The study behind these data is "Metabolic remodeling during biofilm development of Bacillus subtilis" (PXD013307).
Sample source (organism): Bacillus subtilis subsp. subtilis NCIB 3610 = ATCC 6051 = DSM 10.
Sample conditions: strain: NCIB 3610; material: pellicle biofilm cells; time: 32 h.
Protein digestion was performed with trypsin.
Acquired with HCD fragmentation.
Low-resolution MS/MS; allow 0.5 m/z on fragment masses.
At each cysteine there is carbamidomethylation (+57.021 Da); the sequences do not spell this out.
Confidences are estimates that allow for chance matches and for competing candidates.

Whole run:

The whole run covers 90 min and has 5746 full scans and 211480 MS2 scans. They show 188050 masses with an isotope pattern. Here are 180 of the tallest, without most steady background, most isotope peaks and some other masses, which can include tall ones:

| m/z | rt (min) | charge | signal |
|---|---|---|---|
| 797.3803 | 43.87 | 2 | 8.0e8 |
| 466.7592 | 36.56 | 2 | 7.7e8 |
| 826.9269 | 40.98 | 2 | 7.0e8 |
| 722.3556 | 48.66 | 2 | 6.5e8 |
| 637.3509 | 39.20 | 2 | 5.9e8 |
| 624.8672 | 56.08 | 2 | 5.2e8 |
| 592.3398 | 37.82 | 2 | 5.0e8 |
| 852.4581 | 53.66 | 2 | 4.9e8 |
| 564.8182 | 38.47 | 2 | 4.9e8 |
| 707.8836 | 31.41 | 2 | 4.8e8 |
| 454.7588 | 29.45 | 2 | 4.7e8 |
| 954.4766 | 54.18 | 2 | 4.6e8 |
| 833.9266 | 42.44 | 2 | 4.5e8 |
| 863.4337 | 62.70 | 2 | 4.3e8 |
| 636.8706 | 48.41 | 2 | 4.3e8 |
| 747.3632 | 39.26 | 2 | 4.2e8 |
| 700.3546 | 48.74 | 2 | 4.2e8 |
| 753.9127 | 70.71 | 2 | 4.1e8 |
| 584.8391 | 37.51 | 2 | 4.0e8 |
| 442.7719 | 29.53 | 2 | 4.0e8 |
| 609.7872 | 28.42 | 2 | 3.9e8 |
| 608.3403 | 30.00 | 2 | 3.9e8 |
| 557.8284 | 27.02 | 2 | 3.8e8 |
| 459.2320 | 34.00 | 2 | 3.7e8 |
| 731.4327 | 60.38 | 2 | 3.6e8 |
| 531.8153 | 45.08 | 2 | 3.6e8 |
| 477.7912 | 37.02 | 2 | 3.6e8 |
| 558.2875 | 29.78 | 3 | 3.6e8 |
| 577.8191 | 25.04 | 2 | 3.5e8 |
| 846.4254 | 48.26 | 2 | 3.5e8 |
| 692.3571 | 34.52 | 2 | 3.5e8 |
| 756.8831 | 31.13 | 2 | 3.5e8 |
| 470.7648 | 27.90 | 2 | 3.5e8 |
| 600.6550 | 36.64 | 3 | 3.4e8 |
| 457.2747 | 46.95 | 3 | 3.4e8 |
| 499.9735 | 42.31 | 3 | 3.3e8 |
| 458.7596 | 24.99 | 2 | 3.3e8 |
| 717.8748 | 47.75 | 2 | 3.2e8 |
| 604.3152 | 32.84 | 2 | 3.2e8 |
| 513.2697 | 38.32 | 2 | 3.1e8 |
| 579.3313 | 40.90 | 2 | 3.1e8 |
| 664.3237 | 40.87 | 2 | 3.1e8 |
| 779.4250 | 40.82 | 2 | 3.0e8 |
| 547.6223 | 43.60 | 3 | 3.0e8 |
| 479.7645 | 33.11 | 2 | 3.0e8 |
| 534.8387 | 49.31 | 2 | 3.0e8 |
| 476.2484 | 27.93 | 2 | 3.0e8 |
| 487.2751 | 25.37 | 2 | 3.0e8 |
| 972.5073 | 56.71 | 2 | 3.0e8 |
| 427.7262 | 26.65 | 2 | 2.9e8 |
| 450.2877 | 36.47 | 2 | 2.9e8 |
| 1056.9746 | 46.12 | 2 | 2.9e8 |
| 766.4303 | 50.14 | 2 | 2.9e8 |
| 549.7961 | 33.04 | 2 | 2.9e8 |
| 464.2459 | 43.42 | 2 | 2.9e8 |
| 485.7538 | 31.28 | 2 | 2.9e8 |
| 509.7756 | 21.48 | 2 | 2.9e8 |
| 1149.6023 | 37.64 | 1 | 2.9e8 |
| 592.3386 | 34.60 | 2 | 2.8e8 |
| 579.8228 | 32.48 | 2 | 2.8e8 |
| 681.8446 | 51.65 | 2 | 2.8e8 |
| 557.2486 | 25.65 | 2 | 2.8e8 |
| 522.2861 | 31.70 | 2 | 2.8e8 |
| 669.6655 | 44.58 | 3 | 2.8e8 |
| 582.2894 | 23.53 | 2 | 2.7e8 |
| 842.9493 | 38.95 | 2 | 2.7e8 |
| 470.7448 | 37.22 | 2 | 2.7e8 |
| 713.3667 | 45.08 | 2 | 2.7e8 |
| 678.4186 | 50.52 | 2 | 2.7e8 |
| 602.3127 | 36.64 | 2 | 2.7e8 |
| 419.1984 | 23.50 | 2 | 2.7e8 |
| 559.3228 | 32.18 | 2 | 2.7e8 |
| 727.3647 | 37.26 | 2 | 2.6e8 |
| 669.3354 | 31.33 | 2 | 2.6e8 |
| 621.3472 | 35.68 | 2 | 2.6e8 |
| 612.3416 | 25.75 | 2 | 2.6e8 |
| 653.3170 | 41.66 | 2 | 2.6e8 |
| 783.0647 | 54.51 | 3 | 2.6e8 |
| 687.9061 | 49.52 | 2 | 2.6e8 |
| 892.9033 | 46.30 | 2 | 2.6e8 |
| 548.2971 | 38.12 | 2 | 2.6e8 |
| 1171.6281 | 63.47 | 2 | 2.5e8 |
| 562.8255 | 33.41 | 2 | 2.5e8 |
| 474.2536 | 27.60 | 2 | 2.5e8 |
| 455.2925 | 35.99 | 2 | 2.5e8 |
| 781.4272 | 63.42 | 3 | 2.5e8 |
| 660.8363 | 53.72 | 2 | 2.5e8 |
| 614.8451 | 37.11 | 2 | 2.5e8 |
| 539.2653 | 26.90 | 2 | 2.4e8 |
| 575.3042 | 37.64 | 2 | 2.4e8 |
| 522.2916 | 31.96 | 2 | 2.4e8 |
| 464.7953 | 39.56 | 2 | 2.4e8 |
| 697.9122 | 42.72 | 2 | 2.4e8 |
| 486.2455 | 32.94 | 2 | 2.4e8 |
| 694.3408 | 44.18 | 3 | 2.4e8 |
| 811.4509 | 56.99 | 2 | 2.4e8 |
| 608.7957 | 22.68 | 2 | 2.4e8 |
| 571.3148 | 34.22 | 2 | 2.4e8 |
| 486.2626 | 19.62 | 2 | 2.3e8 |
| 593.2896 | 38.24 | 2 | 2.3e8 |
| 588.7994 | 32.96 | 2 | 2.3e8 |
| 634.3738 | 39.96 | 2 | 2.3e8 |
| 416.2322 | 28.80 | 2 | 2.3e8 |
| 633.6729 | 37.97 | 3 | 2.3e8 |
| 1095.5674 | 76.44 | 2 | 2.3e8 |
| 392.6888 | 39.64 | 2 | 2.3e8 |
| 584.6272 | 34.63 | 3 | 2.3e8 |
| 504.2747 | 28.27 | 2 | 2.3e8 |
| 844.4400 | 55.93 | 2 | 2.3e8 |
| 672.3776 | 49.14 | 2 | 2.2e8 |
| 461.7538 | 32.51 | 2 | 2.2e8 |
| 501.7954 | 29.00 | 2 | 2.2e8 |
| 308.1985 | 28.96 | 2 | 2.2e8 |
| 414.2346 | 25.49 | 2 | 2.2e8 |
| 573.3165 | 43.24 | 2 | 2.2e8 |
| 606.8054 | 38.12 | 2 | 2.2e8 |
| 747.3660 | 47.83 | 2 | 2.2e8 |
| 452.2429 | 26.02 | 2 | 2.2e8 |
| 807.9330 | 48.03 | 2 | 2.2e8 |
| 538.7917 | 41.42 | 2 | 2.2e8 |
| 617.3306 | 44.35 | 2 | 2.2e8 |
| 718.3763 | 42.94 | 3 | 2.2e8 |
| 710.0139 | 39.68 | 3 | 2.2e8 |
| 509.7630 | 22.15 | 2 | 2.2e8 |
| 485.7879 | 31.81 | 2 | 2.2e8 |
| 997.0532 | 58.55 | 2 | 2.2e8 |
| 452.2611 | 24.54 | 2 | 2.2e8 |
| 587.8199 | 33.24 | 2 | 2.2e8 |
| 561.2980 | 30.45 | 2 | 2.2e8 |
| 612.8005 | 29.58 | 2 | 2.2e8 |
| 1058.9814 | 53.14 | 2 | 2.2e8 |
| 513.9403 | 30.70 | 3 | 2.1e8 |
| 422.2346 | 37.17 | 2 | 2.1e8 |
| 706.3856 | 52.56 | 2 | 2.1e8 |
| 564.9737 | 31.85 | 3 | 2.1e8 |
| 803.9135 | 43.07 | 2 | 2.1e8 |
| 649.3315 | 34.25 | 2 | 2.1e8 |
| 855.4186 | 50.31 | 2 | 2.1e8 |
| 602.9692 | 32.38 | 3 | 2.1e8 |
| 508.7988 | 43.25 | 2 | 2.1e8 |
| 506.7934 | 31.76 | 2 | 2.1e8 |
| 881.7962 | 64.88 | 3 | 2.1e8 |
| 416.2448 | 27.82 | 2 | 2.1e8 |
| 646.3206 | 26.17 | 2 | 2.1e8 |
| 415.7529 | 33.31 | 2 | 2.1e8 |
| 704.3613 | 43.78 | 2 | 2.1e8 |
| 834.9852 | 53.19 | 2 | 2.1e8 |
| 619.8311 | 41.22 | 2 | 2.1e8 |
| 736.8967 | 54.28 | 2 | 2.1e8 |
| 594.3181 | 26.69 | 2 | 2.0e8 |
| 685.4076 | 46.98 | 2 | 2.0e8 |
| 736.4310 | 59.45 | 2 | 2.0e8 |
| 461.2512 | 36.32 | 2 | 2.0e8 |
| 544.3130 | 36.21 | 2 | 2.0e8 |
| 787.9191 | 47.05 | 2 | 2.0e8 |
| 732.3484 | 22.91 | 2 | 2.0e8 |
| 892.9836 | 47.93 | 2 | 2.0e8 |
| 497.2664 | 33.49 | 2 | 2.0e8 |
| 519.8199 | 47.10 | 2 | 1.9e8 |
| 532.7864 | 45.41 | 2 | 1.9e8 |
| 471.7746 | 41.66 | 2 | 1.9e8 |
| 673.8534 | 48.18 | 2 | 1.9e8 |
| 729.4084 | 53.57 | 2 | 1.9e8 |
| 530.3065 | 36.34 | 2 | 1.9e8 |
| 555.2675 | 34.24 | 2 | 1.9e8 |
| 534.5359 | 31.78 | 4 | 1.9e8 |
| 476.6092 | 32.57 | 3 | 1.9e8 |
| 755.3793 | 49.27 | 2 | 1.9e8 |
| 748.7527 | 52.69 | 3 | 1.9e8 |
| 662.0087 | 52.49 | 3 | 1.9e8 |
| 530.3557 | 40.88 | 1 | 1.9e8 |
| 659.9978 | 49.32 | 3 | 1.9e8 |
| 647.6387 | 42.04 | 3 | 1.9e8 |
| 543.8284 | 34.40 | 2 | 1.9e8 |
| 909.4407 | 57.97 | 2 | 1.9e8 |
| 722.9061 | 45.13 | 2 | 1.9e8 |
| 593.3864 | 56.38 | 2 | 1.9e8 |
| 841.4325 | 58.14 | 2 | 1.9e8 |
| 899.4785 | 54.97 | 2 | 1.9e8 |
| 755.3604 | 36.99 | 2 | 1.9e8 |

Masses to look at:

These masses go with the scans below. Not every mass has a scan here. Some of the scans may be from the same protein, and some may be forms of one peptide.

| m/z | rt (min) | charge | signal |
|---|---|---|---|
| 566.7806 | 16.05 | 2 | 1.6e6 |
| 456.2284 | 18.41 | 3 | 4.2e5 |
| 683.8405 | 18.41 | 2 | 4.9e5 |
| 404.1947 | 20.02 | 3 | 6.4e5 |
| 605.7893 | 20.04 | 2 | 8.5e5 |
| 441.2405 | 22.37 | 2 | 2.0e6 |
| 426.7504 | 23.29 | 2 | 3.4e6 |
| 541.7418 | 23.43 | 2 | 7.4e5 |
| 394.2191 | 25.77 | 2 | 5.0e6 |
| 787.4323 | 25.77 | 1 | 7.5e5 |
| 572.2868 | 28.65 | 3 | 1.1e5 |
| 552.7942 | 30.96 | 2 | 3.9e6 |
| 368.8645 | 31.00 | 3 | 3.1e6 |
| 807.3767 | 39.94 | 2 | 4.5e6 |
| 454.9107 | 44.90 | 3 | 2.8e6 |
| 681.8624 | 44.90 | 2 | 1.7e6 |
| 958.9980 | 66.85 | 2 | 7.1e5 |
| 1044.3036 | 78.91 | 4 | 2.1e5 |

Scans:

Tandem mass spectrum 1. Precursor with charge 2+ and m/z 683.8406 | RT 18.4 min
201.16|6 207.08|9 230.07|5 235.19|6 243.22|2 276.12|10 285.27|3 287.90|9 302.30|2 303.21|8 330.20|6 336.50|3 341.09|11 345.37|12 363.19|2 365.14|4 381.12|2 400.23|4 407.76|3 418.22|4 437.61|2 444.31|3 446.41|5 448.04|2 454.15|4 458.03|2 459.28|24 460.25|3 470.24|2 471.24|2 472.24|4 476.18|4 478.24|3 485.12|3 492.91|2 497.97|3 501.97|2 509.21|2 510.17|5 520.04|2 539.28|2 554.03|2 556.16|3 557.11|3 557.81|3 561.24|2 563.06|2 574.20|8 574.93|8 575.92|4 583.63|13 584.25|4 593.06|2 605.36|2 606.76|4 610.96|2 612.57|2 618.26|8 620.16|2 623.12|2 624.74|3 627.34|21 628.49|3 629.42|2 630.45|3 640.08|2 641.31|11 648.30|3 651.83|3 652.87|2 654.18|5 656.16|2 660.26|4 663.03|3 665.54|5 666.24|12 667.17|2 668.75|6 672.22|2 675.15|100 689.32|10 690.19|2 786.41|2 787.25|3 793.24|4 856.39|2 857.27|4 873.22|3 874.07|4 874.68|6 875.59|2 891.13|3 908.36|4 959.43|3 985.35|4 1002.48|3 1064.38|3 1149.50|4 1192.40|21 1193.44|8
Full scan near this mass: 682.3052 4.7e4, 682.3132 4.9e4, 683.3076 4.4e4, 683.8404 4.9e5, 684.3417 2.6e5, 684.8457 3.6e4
Peak labels: 303.21 is y2, 459.28 is y3, 689.32 is y5, 345.37 is y5^2+, 583.63 is y9^2+, 627.34 is y10^2+, 201.16 is b2, 476.18 is b4, 793.24 is b7, 908.36 is b8, 1064.38 is b9, 1192.40 is b10, 786.41 is y6-H2O, 1149.50 is y9-NH3, 574.93 is y9-H2O^2+, 618.26 is y10-H2O^2+, 330.20 is b3-H2O, 660.26 is b6-H2O, 675.15 is prec-H2O^2+, 460.25 is y3 M+1, 690.19 is y5 M+1, 1193.44 is b10 M+1
Candidate peptides: {"ISFQSDDDRKR": "99%"}

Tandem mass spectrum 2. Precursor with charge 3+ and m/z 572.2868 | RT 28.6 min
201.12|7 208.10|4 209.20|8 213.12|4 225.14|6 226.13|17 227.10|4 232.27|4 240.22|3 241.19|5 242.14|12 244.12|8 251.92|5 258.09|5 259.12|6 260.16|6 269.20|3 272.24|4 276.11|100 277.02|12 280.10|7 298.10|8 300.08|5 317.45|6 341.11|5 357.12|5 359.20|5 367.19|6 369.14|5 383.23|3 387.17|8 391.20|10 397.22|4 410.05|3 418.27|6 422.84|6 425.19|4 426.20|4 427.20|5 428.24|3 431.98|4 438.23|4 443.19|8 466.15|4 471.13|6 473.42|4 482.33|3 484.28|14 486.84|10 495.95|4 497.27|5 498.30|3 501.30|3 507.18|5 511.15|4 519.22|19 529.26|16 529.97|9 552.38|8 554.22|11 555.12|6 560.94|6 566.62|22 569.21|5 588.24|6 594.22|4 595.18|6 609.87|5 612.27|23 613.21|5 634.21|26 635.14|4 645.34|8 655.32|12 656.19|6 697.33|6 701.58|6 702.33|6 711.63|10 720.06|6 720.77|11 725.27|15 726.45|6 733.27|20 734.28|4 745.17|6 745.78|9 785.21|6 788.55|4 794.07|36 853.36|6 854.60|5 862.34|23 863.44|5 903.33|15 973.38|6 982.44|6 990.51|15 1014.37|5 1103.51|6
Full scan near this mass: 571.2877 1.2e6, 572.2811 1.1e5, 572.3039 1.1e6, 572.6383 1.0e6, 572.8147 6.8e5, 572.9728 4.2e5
Peak labels: none
Candidate peptides: no peptide assigned

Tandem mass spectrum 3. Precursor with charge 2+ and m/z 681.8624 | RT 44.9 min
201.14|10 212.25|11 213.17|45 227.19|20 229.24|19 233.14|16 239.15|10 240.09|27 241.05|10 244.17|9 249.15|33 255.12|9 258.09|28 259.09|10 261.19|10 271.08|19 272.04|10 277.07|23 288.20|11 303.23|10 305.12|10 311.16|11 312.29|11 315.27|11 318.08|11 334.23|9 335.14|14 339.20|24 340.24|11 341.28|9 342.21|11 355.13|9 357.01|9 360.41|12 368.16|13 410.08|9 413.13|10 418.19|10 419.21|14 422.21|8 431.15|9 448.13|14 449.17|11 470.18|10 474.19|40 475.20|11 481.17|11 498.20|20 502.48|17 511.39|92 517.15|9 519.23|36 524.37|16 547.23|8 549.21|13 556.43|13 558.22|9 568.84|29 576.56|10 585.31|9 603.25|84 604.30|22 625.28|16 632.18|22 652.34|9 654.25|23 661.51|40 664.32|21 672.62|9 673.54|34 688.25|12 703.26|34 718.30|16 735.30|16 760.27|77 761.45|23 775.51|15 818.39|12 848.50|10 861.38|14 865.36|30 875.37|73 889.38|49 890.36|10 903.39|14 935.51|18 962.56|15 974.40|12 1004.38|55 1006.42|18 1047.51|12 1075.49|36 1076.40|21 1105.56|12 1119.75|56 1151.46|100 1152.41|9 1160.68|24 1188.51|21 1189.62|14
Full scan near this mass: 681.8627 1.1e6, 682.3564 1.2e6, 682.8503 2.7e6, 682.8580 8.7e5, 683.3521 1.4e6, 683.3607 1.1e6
Peak labels: 288.20 is y2, 474.19 is y3, 603.25 is y4, 718.30 is y5, 865.36 is y6, 511.39 is y7^2+, 568.84 is y8^2+, 625.28 is y9^2+, 227.19 is b2, 342.21 is b3, 498.20 is b4, 760.27 is b6, 889.38 is b7, 1075.49 is b8, 1188.51 is b9, 271.08 is y2-NH3, 481.17 is b4-NH3, 475.20 is y3 M+1, 604.30 is y4 M+1, 761.45 is b6 M+1, 890.36 is b7 M+1, 1076.40 is b8 M+1, 1189.62 is b9 M+1
Candidate peptides: {"ILDRFDEWIR": "99%"}

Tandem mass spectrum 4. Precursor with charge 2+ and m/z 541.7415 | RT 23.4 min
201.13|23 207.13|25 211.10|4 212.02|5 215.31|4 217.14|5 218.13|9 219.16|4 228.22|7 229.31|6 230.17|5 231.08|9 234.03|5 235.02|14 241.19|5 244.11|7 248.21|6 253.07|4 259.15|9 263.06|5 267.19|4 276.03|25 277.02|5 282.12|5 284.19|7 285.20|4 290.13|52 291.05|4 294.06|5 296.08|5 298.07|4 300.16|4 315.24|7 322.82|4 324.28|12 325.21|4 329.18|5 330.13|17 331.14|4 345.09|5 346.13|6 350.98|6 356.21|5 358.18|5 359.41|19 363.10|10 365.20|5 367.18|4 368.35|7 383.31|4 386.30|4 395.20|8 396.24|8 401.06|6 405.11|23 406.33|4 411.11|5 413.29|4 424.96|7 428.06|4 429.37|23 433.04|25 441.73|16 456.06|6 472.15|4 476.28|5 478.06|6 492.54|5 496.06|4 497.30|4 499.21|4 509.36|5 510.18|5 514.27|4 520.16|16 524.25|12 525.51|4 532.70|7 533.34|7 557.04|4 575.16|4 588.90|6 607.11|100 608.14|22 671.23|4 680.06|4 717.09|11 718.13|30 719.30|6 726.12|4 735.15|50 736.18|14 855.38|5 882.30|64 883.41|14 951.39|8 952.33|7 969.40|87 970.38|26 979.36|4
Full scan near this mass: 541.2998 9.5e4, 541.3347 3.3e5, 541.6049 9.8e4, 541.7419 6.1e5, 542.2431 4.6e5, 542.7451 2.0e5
Relative to scan 1, the neutral mass is about 284.20 Da lighter. Recurring here: scan 1's b2. Shifted by that mass, divided by the ion's charge: scan 1's y5 to 405.11 (y3 here), y9^2+ to 441.73 (y7^2+ here).
Peak labels: 290.13 is y2, 405.11 is y3, 520.16 is y4, 607.11 is y5, 735.15 is y6, 882.30 is y7, 441.73 is y7^2+, 969.40 is y8, 201.13 is b2, 718.13 is y6-NH3, 951.39 is y8-H2O, 330.13 is b3-H2O, 608.14 is y5 M+1, 719.30 is y6-NH3 M+1, 736.18 is y6 M+1, 883.41 is y7 M+1, 970.38 is y8 M+1
Candidate peptides: {"ISFQSDDDR": "99%"}

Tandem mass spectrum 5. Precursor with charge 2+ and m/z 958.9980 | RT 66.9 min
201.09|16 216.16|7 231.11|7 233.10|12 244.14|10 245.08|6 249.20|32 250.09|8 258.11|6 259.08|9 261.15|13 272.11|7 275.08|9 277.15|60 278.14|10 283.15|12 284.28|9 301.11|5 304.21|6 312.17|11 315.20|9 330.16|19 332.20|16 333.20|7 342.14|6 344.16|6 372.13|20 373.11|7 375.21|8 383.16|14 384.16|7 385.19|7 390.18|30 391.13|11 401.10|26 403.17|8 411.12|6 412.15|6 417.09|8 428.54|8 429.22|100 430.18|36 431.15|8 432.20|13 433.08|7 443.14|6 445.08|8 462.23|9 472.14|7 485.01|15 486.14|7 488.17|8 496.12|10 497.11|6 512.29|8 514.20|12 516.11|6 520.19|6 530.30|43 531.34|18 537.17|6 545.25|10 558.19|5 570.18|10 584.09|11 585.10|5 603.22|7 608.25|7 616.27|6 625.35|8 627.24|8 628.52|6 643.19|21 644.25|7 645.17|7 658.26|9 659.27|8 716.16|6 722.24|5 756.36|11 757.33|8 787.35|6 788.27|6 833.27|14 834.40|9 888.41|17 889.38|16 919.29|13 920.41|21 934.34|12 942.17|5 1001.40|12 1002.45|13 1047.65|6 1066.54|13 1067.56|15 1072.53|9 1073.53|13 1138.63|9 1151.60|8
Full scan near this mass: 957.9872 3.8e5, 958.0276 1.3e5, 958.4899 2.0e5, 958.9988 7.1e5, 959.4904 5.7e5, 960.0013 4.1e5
Peak labels: 275.08 is y2, 332.20 is y3, 429.22 is y4, 530.30 is y5, 756.36 is y7, 1066.54 is y9, 277.15 is b2, 390.18 is b3, 537.17 is b4, 258.11 is y2-NH3, 411.12 is y4-H2O, 412.15 is y4-NH3, 512.29 is y5-H2O, 625.35 is y6-H2O, 259.08 is b2-H2O, 372.13 is b3-H2O, 833.27 is b7-H2O, 249.20 is a2, 391.13 is b3 M+1, 430.18 is y4 M+1, 531.34 is y5 M+1
Candidate peptides: {"EFLFENAFYILTPGQK": "99%"}

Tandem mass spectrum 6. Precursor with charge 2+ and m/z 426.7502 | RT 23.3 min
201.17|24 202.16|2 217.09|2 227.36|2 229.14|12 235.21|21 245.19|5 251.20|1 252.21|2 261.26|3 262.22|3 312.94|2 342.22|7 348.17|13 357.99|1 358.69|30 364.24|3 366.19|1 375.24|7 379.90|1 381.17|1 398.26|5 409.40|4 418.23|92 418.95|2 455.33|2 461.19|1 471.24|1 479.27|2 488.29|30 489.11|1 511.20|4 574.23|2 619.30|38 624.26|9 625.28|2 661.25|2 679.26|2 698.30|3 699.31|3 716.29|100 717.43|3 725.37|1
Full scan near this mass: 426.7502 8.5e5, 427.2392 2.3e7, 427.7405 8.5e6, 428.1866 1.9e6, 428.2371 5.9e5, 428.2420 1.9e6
Peak labels: 261.26 is y2, 398.26 is y3, 511.20 is y4, 624.26 is y5, 229.14 is b2, 342.22 is b3, 455.33 is b4, 201.17 is a2, 418.23 is prec-H2O^2+, 625.28 is y5 M+1
Candidate peptides: {"DILLHNK": "95%"}

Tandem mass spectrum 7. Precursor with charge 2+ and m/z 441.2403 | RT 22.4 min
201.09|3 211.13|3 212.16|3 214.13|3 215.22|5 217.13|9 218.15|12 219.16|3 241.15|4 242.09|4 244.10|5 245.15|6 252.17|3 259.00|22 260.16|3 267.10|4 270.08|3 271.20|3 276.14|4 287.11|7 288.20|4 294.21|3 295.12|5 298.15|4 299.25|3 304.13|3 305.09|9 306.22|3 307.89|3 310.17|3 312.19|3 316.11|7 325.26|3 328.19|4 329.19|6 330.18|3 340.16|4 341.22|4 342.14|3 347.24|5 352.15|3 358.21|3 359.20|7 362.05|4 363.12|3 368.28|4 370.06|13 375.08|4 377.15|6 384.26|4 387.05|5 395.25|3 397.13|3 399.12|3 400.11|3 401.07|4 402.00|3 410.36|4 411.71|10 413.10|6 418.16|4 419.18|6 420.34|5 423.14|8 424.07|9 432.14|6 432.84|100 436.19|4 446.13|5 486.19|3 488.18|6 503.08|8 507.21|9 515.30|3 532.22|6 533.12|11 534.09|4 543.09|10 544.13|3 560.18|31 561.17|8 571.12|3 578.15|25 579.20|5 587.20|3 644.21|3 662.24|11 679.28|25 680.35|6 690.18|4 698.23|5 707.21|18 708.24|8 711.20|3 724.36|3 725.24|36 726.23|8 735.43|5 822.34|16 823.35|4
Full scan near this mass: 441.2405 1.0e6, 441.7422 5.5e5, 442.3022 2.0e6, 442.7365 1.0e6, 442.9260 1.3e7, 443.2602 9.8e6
Peak labels: 436.19 is y4, 507.21 is y5, 578.15 is y6, 725.24 is y7, 375.08 is b3, 446.13 is b4, 503.08 is b5, 560.18 is b6, 707.21 is b7, 305.09 is y2-NH3, 287.11 is b2-NH3, 543.09 is b6-NH3, 690.18 is b7-NH3, 679.28 is a7, 544.13 is b6-NH3 M+1, 579.20 is y6 M+1, 726.23 is y7 M+1
Candidate peptides: {"RFAAGGFR": "99%"}

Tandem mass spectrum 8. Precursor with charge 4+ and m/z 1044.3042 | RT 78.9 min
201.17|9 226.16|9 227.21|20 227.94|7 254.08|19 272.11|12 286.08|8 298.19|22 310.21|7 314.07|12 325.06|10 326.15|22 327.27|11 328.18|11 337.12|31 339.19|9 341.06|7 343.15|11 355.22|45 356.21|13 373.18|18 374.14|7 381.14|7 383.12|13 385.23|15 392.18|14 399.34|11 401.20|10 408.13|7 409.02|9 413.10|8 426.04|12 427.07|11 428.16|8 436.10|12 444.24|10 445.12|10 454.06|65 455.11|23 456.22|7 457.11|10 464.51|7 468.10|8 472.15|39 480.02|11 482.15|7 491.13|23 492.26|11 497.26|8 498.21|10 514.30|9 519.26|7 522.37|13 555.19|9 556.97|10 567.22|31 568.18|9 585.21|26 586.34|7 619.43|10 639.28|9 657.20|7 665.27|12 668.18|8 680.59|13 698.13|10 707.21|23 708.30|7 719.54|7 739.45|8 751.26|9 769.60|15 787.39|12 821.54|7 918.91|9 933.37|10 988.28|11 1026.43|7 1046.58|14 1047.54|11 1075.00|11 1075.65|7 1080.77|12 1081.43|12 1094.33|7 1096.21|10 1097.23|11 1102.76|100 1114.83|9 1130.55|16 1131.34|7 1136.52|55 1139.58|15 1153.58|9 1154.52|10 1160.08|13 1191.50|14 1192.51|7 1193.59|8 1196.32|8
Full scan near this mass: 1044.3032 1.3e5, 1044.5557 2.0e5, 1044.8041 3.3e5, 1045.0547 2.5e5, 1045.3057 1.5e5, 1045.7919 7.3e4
Peak labels: 392.18 is y4, 491.13 is y5, 707.21 is y7, 933.37 is y9, 1046.58 is y10, 1075.00 is y20^2+, 1139.58 is y21^2+, 1196.32 is y22^2+, 201.17 is b2, 272.11 is b3, 373.18 is b4, 472.15 is b5, 585.21 is b6, 254.08 is b3-H2O, 355.22 is b4-H2O, 454.06 is b5-H2O, 567.22 is b6-H2O, 356.21 is b4-H2O M+1, 455.11 is b5-H2O M+1, 568.18 is b6-H2O M+1, 586.34 is b6 M+1, 708.30 is y7 M+1, 1047.54 is y10 M+1
Candidate peptides: {"EAATVIIATPVEQTLVM(ox)LEELAHSGIEHELLITDVGSTK": "99%"}

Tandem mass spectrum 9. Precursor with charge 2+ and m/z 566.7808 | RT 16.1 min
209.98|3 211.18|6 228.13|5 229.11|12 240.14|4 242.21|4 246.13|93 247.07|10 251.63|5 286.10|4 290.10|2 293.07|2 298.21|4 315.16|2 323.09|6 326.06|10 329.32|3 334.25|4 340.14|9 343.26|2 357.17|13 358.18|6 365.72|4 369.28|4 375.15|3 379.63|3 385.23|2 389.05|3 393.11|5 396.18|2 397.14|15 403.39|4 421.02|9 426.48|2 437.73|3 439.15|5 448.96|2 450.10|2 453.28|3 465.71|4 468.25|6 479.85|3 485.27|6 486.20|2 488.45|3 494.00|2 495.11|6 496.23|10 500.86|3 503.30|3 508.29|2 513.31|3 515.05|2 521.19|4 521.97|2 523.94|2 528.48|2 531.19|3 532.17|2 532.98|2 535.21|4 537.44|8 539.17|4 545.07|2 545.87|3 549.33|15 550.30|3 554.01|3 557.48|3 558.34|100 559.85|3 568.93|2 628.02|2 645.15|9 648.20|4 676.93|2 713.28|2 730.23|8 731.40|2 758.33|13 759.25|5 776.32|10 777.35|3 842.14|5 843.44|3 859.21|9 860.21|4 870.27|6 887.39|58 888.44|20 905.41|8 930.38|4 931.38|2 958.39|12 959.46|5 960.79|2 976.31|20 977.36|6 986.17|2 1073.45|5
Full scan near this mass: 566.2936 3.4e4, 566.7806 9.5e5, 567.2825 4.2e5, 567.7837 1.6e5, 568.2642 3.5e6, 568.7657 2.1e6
Peak labels: 246.13 is y2, 375.15 is y3, 648.20 is y5, 776.32 is y6, 905.41 is y7, 976.31 is y8, 357.17 is b3, 485.27 is b4, 645.15 is b5, 758.33 is b6, 887.39 is b7, 958.39 is b8, 229.11 is y2-NH3, 211.18 is b2-NH3, 340.14 is b3-NH3, 468.25 is b4-NH3, 486.20 is b4 M+1, 777.35 is y6 M+1, 888.44 is b7 M+1, 977.36 is y8 M+1
Candidate peptides: {"RAEQCIEAR": "99%"}

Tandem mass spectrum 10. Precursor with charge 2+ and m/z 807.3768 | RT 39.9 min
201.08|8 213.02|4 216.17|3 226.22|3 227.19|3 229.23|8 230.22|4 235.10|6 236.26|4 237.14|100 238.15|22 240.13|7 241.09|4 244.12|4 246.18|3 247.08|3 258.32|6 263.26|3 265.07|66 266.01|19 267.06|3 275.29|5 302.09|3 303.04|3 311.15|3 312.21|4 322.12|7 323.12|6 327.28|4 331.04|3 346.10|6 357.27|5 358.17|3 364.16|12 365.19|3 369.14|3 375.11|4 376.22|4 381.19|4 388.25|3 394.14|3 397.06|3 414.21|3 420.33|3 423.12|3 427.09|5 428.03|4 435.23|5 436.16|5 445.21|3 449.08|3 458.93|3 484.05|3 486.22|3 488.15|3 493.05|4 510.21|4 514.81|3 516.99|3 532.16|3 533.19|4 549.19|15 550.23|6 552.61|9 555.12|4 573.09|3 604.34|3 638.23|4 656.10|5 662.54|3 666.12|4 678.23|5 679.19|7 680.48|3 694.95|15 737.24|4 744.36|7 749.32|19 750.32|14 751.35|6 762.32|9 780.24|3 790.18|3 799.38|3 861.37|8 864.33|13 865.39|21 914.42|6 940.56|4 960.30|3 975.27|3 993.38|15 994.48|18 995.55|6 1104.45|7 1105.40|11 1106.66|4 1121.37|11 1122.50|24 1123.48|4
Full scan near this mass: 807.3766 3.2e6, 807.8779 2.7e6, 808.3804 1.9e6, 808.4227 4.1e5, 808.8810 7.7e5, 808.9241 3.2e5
Peak labels: 322.12 is y2, 435.23 is y3, 549.19 is y4, 678.23 is y5, 749.32 is y6, 864.33 is y7, 993.38 is y8, 1121.37 is y9, 265.07 is b2, 364.16 is b3, 865.39 is b7, 1104.45 is y9-NH3, 247.08 is b2-H2O, 346.10 is b3-H2O, 237.14 is a2, 365.19 is b3 M+1, 550.23 is y4 M+1
Candidate peptides: {"TYVEQEDAENLFR": "99%"}

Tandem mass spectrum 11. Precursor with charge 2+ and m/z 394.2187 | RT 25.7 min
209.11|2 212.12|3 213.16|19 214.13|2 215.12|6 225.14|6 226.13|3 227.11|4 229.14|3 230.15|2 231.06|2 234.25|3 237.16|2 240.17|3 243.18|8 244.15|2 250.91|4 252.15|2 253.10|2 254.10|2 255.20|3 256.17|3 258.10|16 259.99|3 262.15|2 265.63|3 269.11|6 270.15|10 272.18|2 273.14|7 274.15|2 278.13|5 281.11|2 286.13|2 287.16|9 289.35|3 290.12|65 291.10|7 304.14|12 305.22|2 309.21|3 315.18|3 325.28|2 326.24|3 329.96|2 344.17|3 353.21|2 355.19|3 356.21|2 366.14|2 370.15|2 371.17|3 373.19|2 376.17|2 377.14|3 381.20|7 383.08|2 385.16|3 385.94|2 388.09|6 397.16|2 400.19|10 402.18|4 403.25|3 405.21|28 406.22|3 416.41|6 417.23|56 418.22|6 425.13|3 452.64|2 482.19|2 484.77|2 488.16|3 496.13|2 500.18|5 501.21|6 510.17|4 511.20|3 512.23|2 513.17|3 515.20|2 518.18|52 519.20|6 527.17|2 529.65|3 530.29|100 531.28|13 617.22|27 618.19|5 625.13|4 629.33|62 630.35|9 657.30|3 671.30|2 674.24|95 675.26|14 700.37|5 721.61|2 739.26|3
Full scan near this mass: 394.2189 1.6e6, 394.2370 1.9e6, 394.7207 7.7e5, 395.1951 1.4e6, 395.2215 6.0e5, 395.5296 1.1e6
Peak labels: 290.12 is y2, 405.21 is y3, 518.18 is y4, 617.22 is y5, 674.24 is y6, 270.15 is b3, 500.18 is y4-H2O, 501.21 is y4-NH3, 657.30 is y6-NH3, 406.22 is y3 M+1, 519.20 is y4 M+1, 618.19 is y5 M+1, 675.26 is y6 M+1
Candidate peptides: {"LGVIDDR": "98%"}

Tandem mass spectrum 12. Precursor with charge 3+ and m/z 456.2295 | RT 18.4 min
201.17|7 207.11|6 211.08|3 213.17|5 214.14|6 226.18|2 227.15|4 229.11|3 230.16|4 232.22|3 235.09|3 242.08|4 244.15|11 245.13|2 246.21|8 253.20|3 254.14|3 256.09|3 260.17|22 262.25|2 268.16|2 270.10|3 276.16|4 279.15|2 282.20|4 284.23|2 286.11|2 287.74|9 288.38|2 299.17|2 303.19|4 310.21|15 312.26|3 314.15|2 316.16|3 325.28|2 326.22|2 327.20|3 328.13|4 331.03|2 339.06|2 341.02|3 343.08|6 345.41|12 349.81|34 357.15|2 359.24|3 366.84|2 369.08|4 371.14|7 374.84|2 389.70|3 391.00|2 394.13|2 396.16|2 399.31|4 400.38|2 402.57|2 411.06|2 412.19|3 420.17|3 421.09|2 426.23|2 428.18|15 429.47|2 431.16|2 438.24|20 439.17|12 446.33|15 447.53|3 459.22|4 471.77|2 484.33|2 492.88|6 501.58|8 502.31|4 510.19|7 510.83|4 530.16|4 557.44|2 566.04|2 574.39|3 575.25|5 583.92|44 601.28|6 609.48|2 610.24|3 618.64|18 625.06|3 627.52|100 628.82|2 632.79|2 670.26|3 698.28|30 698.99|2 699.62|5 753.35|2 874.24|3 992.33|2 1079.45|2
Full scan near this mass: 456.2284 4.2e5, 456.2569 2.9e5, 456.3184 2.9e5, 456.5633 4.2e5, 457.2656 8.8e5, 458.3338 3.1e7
Same neutral mass as scan 1, at another charge and at about the same time. The peaks in common include that scan's b2, y2, y5^2+, y9^2+ and y10^2+.
Peak labels: 303.19 is y2, 574.39 is y4, 287.74 is y4^2+, 345.41 is y5^2+, 446.33 is y7^2+, 583.92 is y9^2+, 627.52 is y10^2+, 201.17 is b2, 501.58 is y8-H2O^2+ or y8-NH3^2+, 618.64 is y10-H2O^2+ or y10-NH3^2+
Candidate peptides: {"ISFQSDDDRKR": "99%"}

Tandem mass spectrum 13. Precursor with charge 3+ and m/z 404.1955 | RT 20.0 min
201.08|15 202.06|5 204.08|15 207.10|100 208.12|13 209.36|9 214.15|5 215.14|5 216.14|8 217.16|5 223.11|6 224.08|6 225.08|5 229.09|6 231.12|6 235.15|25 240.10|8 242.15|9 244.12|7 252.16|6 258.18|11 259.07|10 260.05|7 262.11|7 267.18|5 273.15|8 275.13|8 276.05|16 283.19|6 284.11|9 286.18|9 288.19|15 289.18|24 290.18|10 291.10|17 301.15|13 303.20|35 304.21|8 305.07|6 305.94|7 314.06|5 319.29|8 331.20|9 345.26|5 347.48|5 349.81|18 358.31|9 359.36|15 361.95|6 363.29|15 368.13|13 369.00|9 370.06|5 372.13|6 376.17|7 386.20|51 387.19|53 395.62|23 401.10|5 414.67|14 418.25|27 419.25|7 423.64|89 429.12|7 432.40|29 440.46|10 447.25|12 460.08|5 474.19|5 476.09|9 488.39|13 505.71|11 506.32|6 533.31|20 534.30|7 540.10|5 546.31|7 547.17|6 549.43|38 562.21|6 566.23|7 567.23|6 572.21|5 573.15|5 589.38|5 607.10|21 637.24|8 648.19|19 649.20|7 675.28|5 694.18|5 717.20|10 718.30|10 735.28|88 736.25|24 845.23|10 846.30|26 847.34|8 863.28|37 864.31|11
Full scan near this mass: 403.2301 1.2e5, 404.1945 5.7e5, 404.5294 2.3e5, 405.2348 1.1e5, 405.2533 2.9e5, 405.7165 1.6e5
Against scan 4, the neutral mass is about 128.10 Da heavier. Shared peaks include scan 4's b2. Moved by the same mass: scan 4's y2 to 418.25 (y3 here), y3 to 533.31 (y4 here), y4 to 648.19 (y5 here), y5 to 735.28 (y6 here), y6 to 863.28 (y7 here).
Peak labels: 303.20 is y2, 418.25 is y3, 533.31 is y4, 648.19 is y5, 735.28 is y6, 368.13 is y6^2+, 863.28 is y7, 432.40 is y7^2+, 505.71 is y8^2+, 549.43 is y9^2+, 201.08 is b2, 286.18 is y2-NH3, 718.30 is y6-NH3, 419.25 is y3 M+1, 534.30 is y4 M+1, 649.20 is y5 M+1, 736.25 is y6 M+1, 864.31 is y7 M+1
Candidate peptides: {"ISFQSDDDRK": "99%"}

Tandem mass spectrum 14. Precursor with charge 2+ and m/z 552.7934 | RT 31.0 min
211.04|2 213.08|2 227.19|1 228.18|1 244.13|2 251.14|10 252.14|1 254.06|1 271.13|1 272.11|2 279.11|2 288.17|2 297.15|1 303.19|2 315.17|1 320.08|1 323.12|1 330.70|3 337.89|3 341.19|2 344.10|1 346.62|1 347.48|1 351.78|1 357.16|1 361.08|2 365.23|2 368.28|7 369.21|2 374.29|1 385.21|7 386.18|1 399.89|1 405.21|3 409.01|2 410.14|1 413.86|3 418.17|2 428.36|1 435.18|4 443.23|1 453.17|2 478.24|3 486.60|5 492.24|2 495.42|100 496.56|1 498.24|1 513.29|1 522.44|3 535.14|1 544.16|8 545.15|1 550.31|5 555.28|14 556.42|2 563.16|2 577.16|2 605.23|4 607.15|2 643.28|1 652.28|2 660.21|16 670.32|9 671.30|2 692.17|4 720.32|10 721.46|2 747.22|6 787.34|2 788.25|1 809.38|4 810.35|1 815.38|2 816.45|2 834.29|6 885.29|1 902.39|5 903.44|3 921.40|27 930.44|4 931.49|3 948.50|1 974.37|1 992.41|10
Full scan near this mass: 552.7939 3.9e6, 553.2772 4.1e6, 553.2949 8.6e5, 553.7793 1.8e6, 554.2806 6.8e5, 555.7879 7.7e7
Peak labels: 385.21 is y3, 555.28 is y5, 670.32 is y6, 413.86 is y7^2+, 495.42 is y8^2+, 435.18 is b3, 550.31 is b4, 720.32 is b6, 930.44 is b8, 368.28 is y3-NH3, 809.38 is y7-NH3, 251.14 is a2, 369.21 is y3-NH3 M+1, 386.18 is y3 M+1, 556.42 is y5 M+1, 671.30 is y6 M+1, 721.46 is b6 M+1, 810.35 is y7-NH3 M+1, 931.49 is b8 M+1
Candidate peptides: {"DYRDGLPLR": "99%"}

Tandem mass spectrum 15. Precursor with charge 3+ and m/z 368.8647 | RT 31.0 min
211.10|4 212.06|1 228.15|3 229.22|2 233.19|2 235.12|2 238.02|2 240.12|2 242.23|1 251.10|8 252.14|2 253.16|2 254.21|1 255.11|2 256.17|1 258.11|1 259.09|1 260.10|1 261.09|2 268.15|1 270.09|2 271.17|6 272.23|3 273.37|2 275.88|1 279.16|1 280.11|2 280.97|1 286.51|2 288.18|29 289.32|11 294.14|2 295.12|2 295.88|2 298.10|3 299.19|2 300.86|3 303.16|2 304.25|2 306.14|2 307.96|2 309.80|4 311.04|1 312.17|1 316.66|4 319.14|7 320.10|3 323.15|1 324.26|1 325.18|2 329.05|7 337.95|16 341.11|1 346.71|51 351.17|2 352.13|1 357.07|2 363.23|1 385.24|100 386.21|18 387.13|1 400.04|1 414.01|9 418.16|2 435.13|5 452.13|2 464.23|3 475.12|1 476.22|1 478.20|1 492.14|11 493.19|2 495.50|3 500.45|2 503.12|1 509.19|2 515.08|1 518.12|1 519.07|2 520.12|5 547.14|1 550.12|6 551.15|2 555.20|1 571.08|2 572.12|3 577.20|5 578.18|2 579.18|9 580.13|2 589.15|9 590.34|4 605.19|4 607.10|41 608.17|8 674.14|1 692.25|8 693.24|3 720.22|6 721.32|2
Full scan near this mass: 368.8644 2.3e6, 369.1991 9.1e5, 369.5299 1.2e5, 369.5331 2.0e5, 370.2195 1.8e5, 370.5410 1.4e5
Same neutral mass as scan 14, in a different charge state and at about the same time. The peaks in common include that scan's b3, b4, b6, y3 and y7^2+.
Peak labels: 288.18 is y2, 385.24 is y3, 414.01 is y7^2+, 435.13 is b3, 550.12 is b4, 607.10 is b5, 720.22 is b6, 589.15 is b5-H2O, 251.10 is a2, 579.18 is a5, 692.25 is a6, 386.21 is y3 M+1, 551.15 is b4 M+1, 590.34 is b5-H2O M+1, 608.17 is b5 M+1, 721.32 is b6 M+1
Candidate peptides: {"DYRDGLPLR": "95%"}

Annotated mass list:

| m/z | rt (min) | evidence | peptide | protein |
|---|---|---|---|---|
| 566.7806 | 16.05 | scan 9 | RAEQCIEAR | tyrA |
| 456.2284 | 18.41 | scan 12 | ISFQSDDDRKR | tyrA |
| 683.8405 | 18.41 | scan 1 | ISFQSDDDRKR | tyrA |
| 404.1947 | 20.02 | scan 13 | ISFQSDDDRK | tyrA |
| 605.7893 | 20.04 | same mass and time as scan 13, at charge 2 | ISFQSDDDRK | tyrA |
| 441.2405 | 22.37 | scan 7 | RFAAGGFR | tyrA |
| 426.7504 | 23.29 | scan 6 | DILLHNK | tyrA |
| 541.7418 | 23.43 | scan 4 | ISFQSDDDR | tyrA |
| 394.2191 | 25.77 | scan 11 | LGVIDDR | tyrA |
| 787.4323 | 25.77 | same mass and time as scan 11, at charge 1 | LGVIDDR | tyrA |
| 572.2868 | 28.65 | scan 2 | unknown | - |
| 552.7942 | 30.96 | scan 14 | DYRDGLPLR | tyrA |
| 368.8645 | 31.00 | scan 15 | DYRDGLPLR | tyrA |
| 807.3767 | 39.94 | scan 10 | TYVEQEDAENLFR | tyrA |
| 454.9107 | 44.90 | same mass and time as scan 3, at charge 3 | ILDRFDEWIR | tyrA |
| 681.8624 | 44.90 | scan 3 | ILDRFDEWIR | tyrA |
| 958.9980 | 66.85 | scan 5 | EFLFENAFYILTPGQK | tyrA |
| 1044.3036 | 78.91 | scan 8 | EAATVIIATPVEQTLVM(ox)LEELAHSGIEHELLITDVGSTK | tyrA |

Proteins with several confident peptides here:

- Scans 1, 3, 4, 5, 6, 7, 8, 9, 10, 11, 12, 13, 14 and 15: 12 peptides of Prephenate dehydrogenase (tyrA, P20692). These scans cover residues 49-55, 65-103, 139-154, 216-223, 238-244, 247-256, 263-275, 282-290 and 344-362 of its 371 residues.